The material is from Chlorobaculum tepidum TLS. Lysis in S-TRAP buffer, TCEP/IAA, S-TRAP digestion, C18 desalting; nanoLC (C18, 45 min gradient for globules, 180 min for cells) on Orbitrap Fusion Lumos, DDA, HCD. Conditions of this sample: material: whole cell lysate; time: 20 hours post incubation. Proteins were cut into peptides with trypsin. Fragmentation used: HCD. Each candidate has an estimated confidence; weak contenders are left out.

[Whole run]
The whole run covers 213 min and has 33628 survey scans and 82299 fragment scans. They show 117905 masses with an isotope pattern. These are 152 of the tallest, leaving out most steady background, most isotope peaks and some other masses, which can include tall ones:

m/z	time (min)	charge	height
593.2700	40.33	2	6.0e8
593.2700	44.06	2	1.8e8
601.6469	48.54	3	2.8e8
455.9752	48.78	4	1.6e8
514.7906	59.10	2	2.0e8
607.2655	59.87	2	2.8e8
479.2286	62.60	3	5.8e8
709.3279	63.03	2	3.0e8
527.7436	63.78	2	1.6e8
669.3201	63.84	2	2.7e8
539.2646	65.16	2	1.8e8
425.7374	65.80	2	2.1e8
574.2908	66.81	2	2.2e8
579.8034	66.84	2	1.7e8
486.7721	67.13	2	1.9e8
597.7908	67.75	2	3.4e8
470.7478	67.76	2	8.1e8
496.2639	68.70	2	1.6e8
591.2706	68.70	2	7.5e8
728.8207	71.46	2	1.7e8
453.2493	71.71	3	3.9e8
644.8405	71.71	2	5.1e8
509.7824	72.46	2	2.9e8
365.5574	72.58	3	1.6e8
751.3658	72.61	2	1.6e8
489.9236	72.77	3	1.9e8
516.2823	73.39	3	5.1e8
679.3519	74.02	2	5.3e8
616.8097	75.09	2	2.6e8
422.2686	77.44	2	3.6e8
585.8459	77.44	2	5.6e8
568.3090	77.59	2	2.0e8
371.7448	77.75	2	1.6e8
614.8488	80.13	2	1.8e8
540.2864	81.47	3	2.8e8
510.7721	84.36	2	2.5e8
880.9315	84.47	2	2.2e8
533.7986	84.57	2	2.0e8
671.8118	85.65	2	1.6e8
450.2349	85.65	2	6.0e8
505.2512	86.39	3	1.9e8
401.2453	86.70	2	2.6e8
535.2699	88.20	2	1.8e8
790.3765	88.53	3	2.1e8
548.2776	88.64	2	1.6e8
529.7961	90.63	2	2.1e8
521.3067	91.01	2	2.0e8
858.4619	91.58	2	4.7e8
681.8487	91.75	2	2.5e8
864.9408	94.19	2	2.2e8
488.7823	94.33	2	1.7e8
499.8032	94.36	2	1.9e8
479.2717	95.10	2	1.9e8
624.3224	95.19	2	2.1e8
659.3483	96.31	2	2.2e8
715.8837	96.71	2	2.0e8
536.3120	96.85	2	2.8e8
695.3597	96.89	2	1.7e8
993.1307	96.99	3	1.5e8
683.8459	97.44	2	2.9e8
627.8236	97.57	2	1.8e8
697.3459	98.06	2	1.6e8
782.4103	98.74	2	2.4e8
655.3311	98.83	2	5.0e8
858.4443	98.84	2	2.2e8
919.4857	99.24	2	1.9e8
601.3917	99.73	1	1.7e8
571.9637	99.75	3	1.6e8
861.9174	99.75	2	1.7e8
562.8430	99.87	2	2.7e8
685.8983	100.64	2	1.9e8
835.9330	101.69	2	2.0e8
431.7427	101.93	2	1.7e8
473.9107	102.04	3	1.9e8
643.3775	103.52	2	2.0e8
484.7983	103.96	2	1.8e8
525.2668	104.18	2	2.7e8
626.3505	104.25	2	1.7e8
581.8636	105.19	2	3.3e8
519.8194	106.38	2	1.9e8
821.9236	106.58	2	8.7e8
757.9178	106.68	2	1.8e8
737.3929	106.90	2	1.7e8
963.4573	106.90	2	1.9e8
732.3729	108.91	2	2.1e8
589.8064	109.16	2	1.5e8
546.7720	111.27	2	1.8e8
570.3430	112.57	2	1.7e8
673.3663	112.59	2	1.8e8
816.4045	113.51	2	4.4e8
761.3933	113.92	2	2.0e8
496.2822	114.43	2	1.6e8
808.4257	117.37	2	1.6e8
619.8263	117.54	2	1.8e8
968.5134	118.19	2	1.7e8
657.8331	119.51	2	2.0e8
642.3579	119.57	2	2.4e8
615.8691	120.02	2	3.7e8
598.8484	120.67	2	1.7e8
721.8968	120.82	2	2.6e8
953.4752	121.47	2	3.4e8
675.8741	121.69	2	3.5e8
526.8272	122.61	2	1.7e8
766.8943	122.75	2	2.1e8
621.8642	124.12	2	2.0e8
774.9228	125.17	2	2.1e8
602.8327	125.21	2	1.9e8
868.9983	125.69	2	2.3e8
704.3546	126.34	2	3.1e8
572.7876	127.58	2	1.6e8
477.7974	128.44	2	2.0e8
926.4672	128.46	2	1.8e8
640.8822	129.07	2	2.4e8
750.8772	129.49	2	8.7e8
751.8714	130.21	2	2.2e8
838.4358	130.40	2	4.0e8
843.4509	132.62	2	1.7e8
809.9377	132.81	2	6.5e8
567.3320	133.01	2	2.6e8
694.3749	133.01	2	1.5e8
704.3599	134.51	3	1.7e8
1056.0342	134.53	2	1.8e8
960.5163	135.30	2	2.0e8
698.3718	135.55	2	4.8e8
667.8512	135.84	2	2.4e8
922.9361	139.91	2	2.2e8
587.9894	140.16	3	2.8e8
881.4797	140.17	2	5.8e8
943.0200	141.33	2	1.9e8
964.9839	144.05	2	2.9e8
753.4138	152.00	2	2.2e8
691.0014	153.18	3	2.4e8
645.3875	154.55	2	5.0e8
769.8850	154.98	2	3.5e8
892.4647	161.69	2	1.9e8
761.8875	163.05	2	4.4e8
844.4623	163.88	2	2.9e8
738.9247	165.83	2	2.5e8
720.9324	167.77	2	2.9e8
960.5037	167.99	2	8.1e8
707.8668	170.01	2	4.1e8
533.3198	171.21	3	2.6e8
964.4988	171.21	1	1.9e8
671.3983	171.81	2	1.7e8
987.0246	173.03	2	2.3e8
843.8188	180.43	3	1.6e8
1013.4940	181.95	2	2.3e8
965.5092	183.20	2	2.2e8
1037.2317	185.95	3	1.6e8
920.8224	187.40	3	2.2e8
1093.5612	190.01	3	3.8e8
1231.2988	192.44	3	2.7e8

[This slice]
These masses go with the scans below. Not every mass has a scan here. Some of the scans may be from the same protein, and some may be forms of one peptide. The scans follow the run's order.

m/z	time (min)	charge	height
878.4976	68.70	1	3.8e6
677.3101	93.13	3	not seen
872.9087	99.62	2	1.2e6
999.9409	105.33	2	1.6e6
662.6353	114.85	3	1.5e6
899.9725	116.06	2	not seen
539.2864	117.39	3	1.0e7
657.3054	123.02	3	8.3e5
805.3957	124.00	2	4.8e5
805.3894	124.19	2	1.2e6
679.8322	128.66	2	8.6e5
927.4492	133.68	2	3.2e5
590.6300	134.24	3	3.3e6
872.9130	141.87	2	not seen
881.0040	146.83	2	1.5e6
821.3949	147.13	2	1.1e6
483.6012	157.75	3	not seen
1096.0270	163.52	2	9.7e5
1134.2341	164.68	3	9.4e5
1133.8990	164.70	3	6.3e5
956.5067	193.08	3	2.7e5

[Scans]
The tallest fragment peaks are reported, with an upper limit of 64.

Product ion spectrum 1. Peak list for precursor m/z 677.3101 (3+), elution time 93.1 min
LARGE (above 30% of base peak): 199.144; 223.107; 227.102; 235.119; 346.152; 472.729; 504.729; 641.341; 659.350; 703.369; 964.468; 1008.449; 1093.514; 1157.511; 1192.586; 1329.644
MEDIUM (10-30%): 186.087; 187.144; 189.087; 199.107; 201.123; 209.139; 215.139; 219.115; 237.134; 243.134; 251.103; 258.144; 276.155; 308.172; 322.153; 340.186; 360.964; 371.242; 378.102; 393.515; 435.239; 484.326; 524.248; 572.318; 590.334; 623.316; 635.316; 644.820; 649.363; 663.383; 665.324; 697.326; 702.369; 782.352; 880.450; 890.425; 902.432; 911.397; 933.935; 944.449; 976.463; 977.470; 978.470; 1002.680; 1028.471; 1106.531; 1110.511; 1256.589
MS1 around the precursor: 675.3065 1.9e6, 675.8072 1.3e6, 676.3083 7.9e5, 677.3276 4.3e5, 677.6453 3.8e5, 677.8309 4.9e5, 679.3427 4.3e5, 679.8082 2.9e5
Explained peaks: none made
First choice: not identified

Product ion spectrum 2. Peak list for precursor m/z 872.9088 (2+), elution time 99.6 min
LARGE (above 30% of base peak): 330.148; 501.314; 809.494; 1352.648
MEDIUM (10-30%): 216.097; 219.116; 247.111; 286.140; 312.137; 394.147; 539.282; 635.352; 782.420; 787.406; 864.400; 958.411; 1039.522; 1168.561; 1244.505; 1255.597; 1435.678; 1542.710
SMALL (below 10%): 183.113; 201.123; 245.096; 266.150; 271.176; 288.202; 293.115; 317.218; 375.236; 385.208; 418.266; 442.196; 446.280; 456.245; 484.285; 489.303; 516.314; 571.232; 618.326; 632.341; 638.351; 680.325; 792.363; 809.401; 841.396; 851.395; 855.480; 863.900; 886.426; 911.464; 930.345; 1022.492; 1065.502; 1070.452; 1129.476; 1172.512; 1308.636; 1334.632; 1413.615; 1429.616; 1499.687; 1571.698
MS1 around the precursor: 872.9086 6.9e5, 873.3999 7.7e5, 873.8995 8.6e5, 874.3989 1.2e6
Explained peaks: 288.20 (y2 +LR), 1022.49 (y8), 219.12 (b2 +FA), 271.18 (y2-NH3), 863.90 (prec-H2O++), 864.40 (prec-NH3++)
First choice: FAVNGFSESLM(ox)EELR
P(correct): 60%
Runners-up: nothing close
Probable second peptide in the scan: M(ox)VM(ox)PSEQEFPYTVR/2 at m/z 873.40, with 247.11 (b2), 375.24 (y3), 394.15 (b3), 635.35 (y5), 782.42 (y6), 911.46 (y7), 1039.52 (y8), 1168.56 (y9), 1255.60 (y10), 1352.65 (y11), 1499.69 (y12)

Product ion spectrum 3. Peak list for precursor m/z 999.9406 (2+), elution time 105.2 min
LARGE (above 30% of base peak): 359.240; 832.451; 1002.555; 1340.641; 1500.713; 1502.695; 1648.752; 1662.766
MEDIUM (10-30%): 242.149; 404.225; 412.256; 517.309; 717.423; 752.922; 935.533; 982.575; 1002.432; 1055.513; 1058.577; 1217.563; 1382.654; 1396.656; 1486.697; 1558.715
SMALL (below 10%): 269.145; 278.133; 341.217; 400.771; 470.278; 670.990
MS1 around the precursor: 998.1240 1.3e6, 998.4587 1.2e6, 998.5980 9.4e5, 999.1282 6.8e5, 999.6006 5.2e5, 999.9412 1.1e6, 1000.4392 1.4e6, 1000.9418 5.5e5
Explained peaks: none made
First choice: no peptide assigned

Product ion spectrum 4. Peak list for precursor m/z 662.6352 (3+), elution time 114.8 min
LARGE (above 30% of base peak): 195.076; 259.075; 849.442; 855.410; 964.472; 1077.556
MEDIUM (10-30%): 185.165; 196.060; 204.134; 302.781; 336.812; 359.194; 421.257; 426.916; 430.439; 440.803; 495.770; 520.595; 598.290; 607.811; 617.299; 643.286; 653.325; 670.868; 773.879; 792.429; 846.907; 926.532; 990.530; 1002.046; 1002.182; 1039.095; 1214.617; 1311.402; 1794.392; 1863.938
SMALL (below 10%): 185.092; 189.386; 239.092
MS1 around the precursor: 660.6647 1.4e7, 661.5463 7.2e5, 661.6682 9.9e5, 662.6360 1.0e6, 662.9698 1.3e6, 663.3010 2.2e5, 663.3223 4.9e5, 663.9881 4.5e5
Explained peaks: 421.26 (y3 +FVR), 849.44 (y7), 964.47 (y8 +D), 1077.56 (y9 +L), 1214.62 (y10 +H), 607.81 (y10++), 773.88 (y14++), 855.41 (y15++ +Y), 259.08 (b2-H2O)
First choice: EM(ox)YGSSTHLDADELFVR
P(correct): 90%
Runners-up: nothing close

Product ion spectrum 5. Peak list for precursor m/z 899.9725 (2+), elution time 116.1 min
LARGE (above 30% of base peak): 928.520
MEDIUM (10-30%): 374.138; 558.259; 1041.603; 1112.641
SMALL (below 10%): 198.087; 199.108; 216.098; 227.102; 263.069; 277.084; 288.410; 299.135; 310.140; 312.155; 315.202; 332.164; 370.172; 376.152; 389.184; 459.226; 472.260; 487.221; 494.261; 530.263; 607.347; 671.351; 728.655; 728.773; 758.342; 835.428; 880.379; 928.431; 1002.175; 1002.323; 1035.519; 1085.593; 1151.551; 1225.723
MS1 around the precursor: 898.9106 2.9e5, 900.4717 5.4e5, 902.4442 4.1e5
Explained peaks: 928.52 (y10), 1041.60 (y11 +I), 1112.64 (y12 +A), 1225.72 (y13 +L), 758.34 (b7), 198.09 (internal-AGS-H2O), 199.11 (internal-EP-CO), 216.10 (internal-AGS), 227.10 (internal-EP), 277.08 (internal-EM(ox)), 332.16 (internal-M(ox)LA), 370.17 (internal-PAGSG), 374.14 (internal-PEM(ox)), 487.22 (internal-PEM(ox)L), 558.26 (internal-PEM(ox)LA)
First choice: AEPEM(ox)LAIPAGSGAITVR
P(correct): 60%
Runners-up: nothing close

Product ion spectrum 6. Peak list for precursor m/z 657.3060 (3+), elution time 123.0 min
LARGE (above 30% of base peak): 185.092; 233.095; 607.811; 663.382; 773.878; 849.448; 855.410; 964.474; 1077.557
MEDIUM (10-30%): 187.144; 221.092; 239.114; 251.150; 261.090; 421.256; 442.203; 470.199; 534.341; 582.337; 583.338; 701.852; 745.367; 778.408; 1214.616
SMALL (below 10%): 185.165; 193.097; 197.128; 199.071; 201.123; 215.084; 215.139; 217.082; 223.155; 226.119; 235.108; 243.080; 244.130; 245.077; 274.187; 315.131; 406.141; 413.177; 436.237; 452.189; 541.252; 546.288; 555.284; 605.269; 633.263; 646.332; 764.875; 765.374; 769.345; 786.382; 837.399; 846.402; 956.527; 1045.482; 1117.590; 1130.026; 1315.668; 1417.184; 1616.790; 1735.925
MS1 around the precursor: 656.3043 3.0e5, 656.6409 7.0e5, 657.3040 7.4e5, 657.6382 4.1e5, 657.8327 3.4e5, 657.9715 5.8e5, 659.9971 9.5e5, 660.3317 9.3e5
Relative to scan 4, this peptide measures about 15.99 Da lighter. Recurring here: that scan's y3, y7, y8, y9, y10, y10++, y14++ and y15++.
Explained peaks: 274.19 (y2 +VR), 421.26 (y3 +F), 534.34 (y4 +L), 663.38 (y5 +E), 778.41 (y6 +D), 849.45 (y7 +A), 964.47 (y8 +D), 1077.56 (y9 +L), 1214.62 (y10 +H), 607.81 (y10++), 1315.67 (y11 +T), 701.85 (y12++ +S), 745.37 (y13++ +S), 773.88 (y14++ +G), 855.41 (y15++ +Y), 261.09 (b2 +EM), 764.88 (y14-H2O++), 846.40 (y15-H2O++), 243.08 (b2-H2O), 406.14 (b3-H2O), 233.10 (a2), 193.10 (internal-YG-CO), 217.08 (internal-DE-CO), 221.09 (internal-YG), 223.16 (internal-HL-CO), 239.11 (internal-TH), 245.08 (internal-DE), 251.15 (internal-HL), 413.18 (internal-SSTH), 765.37 (y14-H2O++ isotope)
First choice: EMYGSSTHLDADELFVR
P(correct): 99%
Runners-up: nothing close

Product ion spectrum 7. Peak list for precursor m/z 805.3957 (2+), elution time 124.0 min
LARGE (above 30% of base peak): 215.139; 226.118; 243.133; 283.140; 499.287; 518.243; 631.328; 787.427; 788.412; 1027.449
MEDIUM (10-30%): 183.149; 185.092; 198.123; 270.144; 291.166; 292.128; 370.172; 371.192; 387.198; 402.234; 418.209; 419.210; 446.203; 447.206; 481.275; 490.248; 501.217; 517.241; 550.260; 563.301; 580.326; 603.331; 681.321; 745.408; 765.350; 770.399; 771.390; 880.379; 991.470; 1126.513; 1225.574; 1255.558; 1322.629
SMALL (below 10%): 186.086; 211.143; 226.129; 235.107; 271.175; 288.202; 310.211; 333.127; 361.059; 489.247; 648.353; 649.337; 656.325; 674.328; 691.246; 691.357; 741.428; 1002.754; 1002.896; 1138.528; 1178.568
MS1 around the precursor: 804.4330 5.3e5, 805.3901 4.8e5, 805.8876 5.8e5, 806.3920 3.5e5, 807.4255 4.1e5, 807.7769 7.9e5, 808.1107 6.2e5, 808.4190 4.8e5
Explained peaks: 402.23 (y4), 499.29 (y5 +P), 991.47 (y9), 1138.53 (y10 +F), 1225.57 (y11 +S), 1322.63 (y12 +P), 481.28 (y5-H2O), 270.14 (b3-H2O)
First choice: SSLPSFTDEFPPASK
P(correct): 90%
Runners-up: nothing close
Probable second peptide in the scan: EIIEVFDNTYPDR/2 at m/z 805.89, with 243.13 (b2), 387.20 (y3), 550.26 (y4), 765.35 (y6), 880.38 (y7), 1027.45 (y8), 1126.51 (y9), 1255.56 (y10)

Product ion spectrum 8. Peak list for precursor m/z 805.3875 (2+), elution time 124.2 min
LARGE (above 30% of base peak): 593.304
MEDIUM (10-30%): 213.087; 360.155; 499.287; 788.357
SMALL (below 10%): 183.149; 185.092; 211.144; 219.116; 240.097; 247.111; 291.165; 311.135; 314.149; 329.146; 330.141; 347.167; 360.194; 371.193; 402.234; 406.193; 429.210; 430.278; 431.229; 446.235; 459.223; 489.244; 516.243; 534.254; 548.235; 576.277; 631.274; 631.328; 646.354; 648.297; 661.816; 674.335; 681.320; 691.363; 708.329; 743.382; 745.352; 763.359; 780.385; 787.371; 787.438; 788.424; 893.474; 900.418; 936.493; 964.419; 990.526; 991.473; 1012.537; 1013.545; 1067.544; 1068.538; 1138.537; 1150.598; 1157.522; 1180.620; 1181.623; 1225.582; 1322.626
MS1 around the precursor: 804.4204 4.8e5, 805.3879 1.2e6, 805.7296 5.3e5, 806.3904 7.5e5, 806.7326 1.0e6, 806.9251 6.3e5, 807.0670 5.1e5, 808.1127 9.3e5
Same precursor as scan 7 and at about the same time. The peaks in common include that scan's y4, y5, y9, y10, y11 and y12.
Explained peaks: 402.23 (y4), 499.29 (y5 +P), 646.35 (y6 +F), 991.47 (y9 +TDE), 1138.54 (y10 +F), 1225.58 (y11 +S), 1322.63 (y12 +P), 661.82 (y12++), 964.42 (b9)
First choice: SSLPSFTDEFPPASK
P(correct): 90%
Runners-up: nothing close

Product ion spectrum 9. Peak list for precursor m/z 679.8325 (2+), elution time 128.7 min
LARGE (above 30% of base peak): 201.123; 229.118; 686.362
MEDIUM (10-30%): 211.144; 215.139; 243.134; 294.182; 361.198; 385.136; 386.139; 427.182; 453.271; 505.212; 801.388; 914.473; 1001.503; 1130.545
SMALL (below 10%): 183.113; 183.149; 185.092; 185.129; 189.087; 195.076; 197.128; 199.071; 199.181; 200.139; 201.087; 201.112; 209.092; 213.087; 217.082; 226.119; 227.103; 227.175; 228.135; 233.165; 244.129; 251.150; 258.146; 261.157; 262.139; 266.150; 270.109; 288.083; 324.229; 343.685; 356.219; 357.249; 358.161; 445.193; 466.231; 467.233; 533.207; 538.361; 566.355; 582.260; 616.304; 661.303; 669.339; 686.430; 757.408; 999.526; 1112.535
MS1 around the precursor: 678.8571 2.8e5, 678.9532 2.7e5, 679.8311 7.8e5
Explained peaks: 361.20 (y2 +WR), 686.36 (y5 +PVE), 343.69 (y5++), 801.39 (y6 +D), 914.47 (y7 +I), 1001.50 (y8 +S), 1130.55 (y9 +E), 229.12 (b2 +DI), 358.16 (b3 +E), 445.19 (b4 +S), 669.34 (y5-NH3), 1112.54 (y9-H2O), 427.18 (b4-H2O), 201.12 (a2), 185.09 (internal-DP-CO), 189.09 (internal-ES-CO), 197.13 (internal-PV), 199.07 (internal-ES-H2O), 213.09 (internal-DP), 215.14 (internal-IE-CO), 217.08 (internal-ES), 243.13 (internal-IE)
First choice: DIESIDPVEWR
P(correct): 99%
Runners-up: nothing close

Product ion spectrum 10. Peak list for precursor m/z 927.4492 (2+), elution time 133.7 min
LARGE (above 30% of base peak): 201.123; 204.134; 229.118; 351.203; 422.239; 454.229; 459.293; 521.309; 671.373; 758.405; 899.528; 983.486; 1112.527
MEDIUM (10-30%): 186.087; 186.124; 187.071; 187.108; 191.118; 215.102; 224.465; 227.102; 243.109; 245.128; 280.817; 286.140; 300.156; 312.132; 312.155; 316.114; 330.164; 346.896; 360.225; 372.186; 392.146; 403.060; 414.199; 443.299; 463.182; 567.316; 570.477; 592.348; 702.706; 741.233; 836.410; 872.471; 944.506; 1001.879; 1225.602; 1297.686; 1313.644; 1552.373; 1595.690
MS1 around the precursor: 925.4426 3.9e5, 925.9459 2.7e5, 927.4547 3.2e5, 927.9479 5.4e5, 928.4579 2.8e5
Explained peaks: 204.13 (y2 +GK), 351.20 (y3 +F), 422.24 (y4 +A), 521.31 (y5 +V), 592.35 (y6 +A), 836.41 (y8 +DE), 983.49 (y9 +F), 1112.53 (y10 +E), 1225.60 (y11 +L), 229.12 (b2 +LD), 300.16 (b3 +A), 414.20 (b4 +N), 186.12 (y2-H2O), 187.11 (y2-NH3), 201.12 (a2), 186.09 (internal-AN), 187.07 (internal-DA), 243.11 (internal-NQ), 312.16 (internal-SLE-H2O), 316.11 (internal-DEA), 330.16 (internal-SLE), 392.15 (internal-EFD), 463.18 (internal-FDEA)
First choice: LDANQSLEFDEAVAFGK
P(correct): 99%
Runners-up: nothing close

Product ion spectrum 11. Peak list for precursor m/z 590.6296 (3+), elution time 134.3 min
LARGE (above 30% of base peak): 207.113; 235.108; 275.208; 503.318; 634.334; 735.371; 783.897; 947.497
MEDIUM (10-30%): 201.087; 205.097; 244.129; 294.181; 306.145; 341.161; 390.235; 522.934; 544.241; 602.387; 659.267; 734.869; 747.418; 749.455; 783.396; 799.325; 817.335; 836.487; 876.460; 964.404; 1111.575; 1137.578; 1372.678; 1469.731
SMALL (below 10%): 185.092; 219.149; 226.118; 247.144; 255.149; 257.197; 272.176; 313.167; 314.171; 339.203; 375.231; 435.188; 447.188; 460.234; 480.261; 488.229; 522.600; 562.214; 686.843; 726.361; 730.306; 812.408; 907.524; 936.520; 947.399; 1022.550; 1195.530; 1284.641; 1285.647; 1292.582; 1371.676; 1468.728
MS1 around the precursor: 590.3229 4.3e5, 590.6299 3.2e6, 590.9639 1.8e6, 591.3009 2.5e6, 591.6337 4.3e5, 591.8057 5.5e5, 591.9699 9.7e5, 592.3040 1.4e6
Explained peaks: 275.21 (y2 +KK), 390.24 (y3 +D), 503.32 (y4 +L), 602.39 (y5 +V), 749.46 (y6 +F), 375.23 (y6++), 836.49 (y7 +S), 907.52 (y8 +A), 1022.55 (y9 +D), 1137.58 (y10 +D), 1284.64 (y11 +F), 1371.68 (y12 +S), 1468.73 (y13 +P), 734.87 (y13++), 783.40 (y14++ +P), 522.60 (y14+++), 205.10 (b2 +FG), 257.20 (y2-H2O), 726.36 (y13-NH3++), 447.19 (internal-PSFD), 544.24 (internal-PPSFD), 562.21 (internal-PSFDD), 659.27 (internal-PPSFDD), 1285.65 (y11 isotope), 1372.68 (y12 isotope)
First choice: FGPPSFDDASFVLDKK
P(correct): 99%
Runners-up: nothing close
Probable second peptide in the scan: AYAELPGWFK/2 at m/z 591.30, with 235.11 (b2), 294.18 (y2), 306.15 (b3), 435.19 (b4), 480.26 (y3), 634.33 (y5), 747.42 (y6), 876.46 (y7), 947.50 (y8)

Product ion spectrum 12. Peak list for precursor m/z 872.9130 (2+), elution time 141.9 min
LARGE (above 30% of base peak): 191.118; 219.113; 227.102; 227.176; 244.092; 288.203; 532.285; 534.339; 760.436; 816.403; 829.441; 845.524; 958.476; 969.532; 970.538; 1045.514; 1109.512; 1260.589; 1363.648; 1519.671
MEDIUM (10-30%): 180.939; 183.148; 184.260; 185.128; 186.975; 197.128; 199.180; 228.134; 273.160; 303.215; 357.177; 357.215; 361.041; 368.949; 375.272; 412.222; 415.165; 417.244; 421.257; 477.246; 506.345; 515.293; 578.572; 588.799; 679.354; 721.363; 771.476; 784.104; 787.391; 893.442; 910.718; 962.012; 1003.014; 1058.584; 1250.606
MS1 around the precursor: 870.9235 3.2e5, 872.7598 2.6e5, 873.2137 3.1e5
Explained peaks: 288.20 (y2 +LR), 417.24 (y3 +E), 893.44 (y7), 1109.51 (y9 +SE), 219.11 (b2 +FA), 829.44 (y7-CH4SO), 1045.51 (y9-CH4SO), 1363.65 (y12-CH4SO), 191.12 (a2)
First choice: FAVNGFSESLM(ox)EELR
P(correct): 90%
Runners-up: nothing close

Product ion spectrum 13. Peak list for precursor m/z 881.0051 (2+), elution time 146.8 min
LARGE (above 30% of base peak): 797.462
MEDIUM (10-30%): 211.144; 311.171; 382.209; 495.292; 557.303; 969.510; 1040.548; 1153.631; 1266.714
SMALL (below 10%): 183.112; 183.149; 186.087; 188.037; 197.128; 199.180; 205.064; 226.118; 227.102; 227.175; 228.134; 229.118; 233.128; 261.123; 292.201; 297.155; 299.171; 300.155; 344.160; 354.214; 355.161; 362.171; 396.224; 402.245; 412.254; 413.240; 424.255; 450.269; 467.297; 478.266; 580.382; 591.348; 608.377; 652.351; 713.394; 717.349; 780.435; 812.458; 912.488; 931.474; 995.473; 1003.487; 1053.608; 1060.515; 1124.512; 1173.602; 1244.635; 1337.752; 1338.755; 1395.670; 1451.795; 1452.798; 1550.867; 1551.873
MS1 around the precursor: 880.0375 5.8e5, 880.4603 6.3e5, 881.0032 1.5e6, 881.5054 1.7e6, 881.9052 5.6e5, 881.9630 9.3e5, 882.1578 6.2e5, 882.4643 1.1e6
Explained peaks: 402.25 (y3 +LNR), 797.46 (y7), 912.49 (y8 +D), 969.51 (y9 +G), 1040.55 (y10 +A), 1153.63 (y11 +L), 1266.71 (y12 +L), 1337.75 (y13 +A), 1451.80 (y14 +N), 1550.87 (y15 +V), 211.14 (b2 +IP), 424.26 (b4 +VN), 495.29 (b5 +A), 608.38 (b6 +L), 780.44 (y7-NH3), 292.20 (b3-H2O), 478.27 (b5-NH3), 591.35 (b6-NH3), 183.15 (a2), 467.30 (a5), 580.38 (a6), 186.09 (internal-NA), 197.13 (internal-PV), 199.18 (internal-LL-CO), 226.12 (internal-PQ), 227.18 (internal-LL), 228.13 (internal-LN), 297.16 (internal-PQA), 299.17 (internal-NAL), 311.17 (internal-PVN), 382.21 (internal-PVNA), 396.22 (internal-PQAV), 412.25 (internal-NALL), 1338.76 (y13 isotope), 1452.80 (y14 isotope), 1551.87 (y15 isotope)
First choice: IPVNALLAGDPQAVLNR
P(correct): 99%
Runners-up: nothing close
Probable second peptide in the scan: VTPYTFGALVGVPAGNAK/2 at m/z 881.48, with 557.30 (y6), 713.39 (y8), 812.46 (y9), 1053.61 (y12)

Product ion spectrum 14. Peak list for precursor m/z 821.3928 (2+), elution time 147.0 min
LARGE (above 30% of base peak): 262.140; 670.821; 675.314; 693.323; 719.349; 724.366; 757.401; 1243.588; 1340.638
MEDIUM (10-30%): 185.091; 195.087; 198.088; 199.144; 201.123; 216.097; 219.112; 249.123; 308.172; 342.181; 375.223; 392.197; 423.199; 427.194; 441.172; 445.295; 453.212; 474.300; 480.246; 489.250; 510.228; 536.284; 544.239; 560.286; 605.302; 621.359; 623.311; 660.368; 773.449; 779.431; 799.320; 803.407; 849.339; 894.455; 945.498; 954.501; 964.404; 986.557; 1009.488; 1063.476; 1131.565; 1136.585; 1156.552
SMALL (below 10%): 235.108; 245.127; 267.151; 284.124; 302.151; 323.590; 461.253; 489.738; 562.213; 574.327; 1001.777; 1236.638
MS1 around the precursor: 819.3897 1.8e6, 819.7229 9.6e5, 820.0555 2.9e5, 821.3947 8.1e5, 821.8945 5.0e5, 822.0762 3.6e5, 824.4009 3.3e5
Against scan 11, the neutral mass is about 128.10 Da lighter. Shifted by that mass: that scan's y3 to 262.14 (y2 here), y4 to 375.22 (y3 here), y5 to 474.30 (y4 here), y6 to 621.36 (y5 here), y8 to 779.43 (y7 here).
Explained peaks: 262.14 (y2 +DK), 375.22 (y3 +L), 474.30 (y4 +V), 621.36 (y5 +F), 779.43 (y7 +AS), 894.46 (y8 +D), 1009.49 (y9 +D), 1156.55 (y10 +F), 1243.59 (y11 +S), 1340.64 (y12 +P), 670.82 (y12++), 719.35 (y13++ +P), 302.15 (b3 +FGP), 544.24 (internal-PPSFD), 562.21 (internal-PSFDD)
First choice: FGPPSFDDASFVLDK
P(correct): 99%
Runners-up: nothing close

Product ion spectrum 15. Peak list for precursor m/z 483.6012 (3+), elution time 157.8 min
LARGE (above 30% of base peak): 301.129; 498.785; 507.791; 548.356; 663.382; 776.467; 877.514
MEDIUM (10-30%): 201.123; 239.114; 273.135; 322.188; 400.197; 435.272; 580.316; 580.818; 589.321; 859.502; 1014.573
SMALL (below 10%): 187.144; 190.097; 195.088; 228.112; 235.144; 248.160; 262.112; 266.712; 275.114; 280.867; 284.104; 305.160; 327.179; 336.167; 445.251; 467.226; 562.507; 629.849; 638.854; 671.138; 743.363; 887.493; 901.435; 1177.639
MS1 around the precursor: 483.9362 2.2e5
Explained peaks: 322.19 (y2 +FR), 435.27 (y3 +L), 548.36 (y4 +L), 663.38 (y5 +D), 776.47 (y6 +L), 877.51 (y7 +T), 1014.57 (y8 +H), 507.79 (y8++), 1177.64 (y9 +Y), 589.32 (y9++), 638.85 (y10++ +V), 901.44 (b8), 305.16 (y2-NH3), 859.50 (y7-H2O), 498.79 (y8-H2O++), 580.32 (y9-H2O++), 629.85 (y10-H2O++), 201.12 (internal-TV), 239.11 (internal-HT), 273.14 (internal-YH-CO), 301.13 (internal-YH), 400.20 (internal-VYH), 467.23 (internal-HTLD), 580.82 (y9-H2O++ isotope)
First choice: ATVYHTLDLLFR
P(correct): 99%
Runners-up: nothing close

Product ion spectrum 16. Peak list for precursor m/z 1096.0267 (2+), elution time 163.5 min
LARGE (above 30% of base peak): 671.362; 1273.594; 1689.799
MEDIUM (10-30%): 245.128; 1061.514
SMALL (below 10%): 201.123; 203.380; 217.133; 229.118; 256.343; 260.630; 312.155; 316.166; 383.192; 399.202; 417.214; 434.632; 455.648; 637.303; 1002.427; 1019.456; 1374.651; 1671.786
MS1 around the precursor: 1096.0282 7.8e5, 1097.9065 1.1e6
Explained peaks: 671.36 (y6), 1061.51 (y10), 1273.59 (y12 +PD), 637.30 (y12++), 1374.65 (y13 +T), 1689.80 (y16 +PFA), 229.12 (b2 +DL), 1671.79 (y16-H2O), 312.16 (b3-H2O), 383.19 (b4-H2O), 201.12 (a2), 217.13 (internal-PF-CO), 245.13 (internal-PF), 316.17 (internal-PFA), 417.21 (internal-ATPF)
First choice: DLTATPFATPDGFADPAAAWR
P(correct): 90%
Runners-up: nothing close

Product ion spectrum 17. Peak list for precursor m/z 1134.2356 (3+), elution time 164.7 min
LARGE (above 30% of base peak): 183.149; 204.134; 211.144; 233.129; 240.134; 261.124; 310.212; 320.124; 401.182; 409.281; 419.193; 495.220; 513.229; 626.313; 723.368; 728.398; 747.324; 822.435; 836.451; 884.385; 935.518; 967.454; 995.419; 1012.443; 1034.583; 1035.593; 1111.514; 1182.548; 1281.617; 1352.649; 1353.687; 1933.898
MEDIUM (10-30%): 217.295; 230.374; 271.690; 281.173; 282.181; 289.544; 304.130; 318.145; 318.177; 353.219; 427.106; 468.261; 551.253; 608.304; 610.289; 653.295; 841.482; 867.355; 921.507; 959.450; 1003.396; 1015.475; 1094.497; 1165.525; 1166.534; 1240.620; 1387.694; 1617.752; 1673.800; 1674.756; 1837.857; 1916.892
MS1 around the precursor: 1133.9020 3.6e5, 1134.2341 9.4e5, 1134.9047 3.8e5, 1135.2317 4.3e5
Explained peaks: 204.13 (y2 +GK), 318.18 (y3 +N), 747.32 (y7), 884.39 (y8 +H), 1012.44 (y9 +Q), 1111.51 (y10 +V), 1182.55 (y11 +A), 1281.62 (y12 +V), 1352.65 (y13 +A), 1673.80 (y16 +GTY), 1933.90 (y18 +PY), 967.45 (y18++), 1387.69 (y26++), 211.14 (b2 +IP), 282.18 (b3 +A), 353.22 (b4 +A), 626.31 (b7 +GSE), 723.37 (b8 +P), 836.45 (b9 +L), 935.52 (b10 +V), 1034.58 (b11 +V), 867.36 (y8-NH3), 995.42 (y9-NH3), 1165.53 (y11-NH3), 1916.89 (y18-NH3), 1015.48 (y19-NH3++), 608.30 (b7-H2O), 183.15 (a2), 233.13 (internal-PY-CO), 240.13 (internal-PAA), 261.12 (internal-PY), 310.21 (internal-PLV), 318.15 (internal-PYG), 320.12 (internal-FGD), 409.28 (internal-PLVV), 419.19 (internal-VFGD), 513.23 (internal-PAAGSE), 653.30 (internal-PYGTYA), 1035.59 (b11 isotope), 1166.53 (y11-NH3 isotope)
First choice: IPAAGSEPLVVFGDIPYGTYAVAVQHDENANGK isolated at M+1
P(correct): 98%
Runners-up: nothing close

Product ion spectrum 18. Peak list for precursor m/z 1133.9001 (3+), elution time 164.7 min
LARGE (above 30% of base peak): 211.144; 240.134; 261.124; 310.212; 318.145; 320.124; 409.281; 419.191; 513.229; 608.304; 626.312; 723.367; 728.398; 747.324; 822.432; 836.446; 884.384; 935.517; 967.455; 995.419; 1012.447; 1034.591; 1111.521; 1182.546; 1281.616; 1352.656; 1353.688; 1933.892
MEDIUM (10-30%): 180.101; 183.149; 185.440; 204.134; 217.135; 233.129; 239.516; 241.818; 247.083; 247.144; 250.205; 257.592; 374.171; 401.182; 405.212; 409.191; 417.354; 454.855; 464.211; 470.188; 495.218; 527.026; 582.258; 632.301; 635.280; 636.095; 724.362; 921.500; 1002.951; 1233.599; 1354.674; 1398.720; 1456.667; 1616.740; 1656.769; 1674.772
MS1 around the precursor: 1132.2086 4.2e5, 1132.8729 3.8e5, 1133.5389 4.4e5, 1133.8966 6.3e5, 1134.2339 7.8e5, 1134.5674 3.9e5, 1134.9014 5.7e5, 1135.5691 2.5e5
Explained peaks: 204.13 (y2 +GK), 632.30 (y6), 747.32 (y7 +D), 374.17 (y7++), 884.38 (y8 +H), 1012.45 (y9 +Q), 1111.52 (y10 +V), 1182.55 (y11 +A), 1281.62 (y12 +V), 1352.66 (y13 +A), 1616.74 (y15 +TY), 1933.89 (y18 +PYG), 967.46 (y18++), 211.14 (b2 +IP), 626.31 (b7), 723.37 (b8 +P), 836.45 (b9 +L), 935.52 (b10 +V), 1034.59 (b11 +V), 1353.69 (b14 +FGD), 995.42 (y9-NH3), 1656.77 (y16-NH3), 608.30 (b7-H2O), 183.15 (a2), 233.13 (internal-PY-CO), 240.13 (internal-PAA), 247.14 (internal-VF), 261.12 (internal-PY), 310.21 (internal-PLV), 318.15 (internal-PYG), 320.12 (internal-FGD), 405.21 (internal-YAVA), 409.28 (internal-PLVV), 419.19 (internal-VFGD), 513.23 (internal-PAAGSE), 582.26 (internal-PYGTY)
First choice: IPAAGSEPLVVFGDIPYGTYAVAVQHDENANGK
P(correct): 99%
Runners-up: nothing close

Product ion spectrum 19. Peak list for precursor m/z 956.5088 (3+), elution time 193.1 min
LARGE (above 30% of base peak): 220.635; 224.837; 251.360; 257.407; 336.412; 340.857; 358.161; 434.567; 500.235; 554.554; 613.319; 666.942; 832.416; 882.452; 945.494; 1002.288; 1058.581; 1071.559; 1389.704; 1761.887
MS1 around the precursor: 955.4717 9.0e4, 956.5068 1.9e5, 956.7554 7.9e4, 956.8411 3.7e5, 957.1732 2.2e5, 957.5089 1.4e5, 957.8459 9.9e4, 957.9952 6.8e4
Explained peaks: 832.42 (y7), 945.49 (y8 +I), 1058.58 (y9 +L), 1389.70 (y12 +EMA), 1071.56 (y20++), 613.32 (b6), 358.16 (internal-LDE)
First choice: LLDEAALPPSVTTGIEMALINLEATER
P(correct): 90%
Runners-up: nothing close

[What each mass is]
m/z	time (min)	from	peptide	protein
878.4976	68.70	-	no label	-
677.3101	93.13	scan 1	no label	-
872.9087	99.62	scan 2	FAVNGFSESLM(ox)EELR (uncertain)	Oxidoreductase, short-chain dehydrogenase/reductase family (Q8KAS0), if the peptide is right
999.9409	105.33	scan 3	no label	-
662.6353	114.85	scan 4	EM(ox)YGSSTHLDADELFVR	Ferric uptake regulation protein (Q8KCG6)
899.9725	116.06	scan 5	AEPEM(ox)LAIPAGSGAITVR (uncertain)	DUF2141 domain-containing protein (Q8KCS8), if the peptide is right
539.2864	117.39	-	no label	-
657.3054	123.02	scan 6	EMYGSSTHLDADELFVR	Ferric uptake regulation protein (Q8KCG6)
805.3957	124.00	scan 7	SSLPSFTDEFPPASK	menC
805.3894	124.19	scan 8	SSLPSFTDEFPPASK	menC
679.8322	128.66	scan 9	DIESIDPVEWR	Oxidoreductase, short-chain dehydrogenase/reductase family (Q8KAS0)
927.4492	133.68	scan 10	LDANQSLEFDEAVAFGK	menC
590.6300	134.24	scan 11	FGPPSFDDASFVLDKK	DUF2141 domain-containing protein (Q8KCS8)
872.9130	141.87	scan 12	FAVNGFSESLM(ox)EELR	Oxidoreductase, short-chain dehydrogenase/reductase family (Q8KAS0)
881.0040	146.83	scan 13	IPVNALLAGDPQAVLNR	menC
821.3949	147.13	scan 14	FGPPSFDDASFVLDK	DUF2141 domain-containing protein (Q8KCS8)
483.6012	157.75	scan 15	ATVYHTLDLLFR	Ferric uptake regulation protein (Q8KCG6)
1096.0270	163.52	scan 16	DLTATPFATPDGFADPAAAWR	menC
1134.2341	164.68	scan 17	IPAAGSEPLVVFGDIPYGTYAVAVQHDENANGK isolated at M+1	DUF2141 domain-containing protein (Q8KCS8)
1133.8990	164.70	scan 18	IPAAGSEPLVVFGDIPYGTYAVAVQHDENANGK	DUF2141 domain-containing protein (Q8KCS8)
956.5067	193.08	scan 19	LLDEAALPPSVTTGIEMALINLEATER	menC

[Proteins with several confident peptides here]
- Scans 4, 6 and 15: 2 peptides of Ferric uptake regulation protein (CT1455, Q8KCG6). These scans cover residues 37-53 and 64-75 of its 163 residues.
- Scans 7, 8, 10, 13, 16 and 19: 5 peptides of o-succinylbenzoate synthase (menC, Q8KBE1). These scans cover residues 86-144, 187-203 and 325-345 of its 363 residues.
- Scans 9 and 12: 2 peptides of Oxidoreductase, short-chain dehydrogenase/reductase family (CT2085, Q8KAS0). These scans cover residues 88-98 and 150-164 of its 223 residues. Scan 2 may belong here too.
- Scans 11, 14, 17 and 18: 3 peptides of DUF2141 domain-containing protein (CT1335, Q8KCS8). These scans cover residues 84-116 and 139-154 of its 165 residues. Scan 5 may belong here too.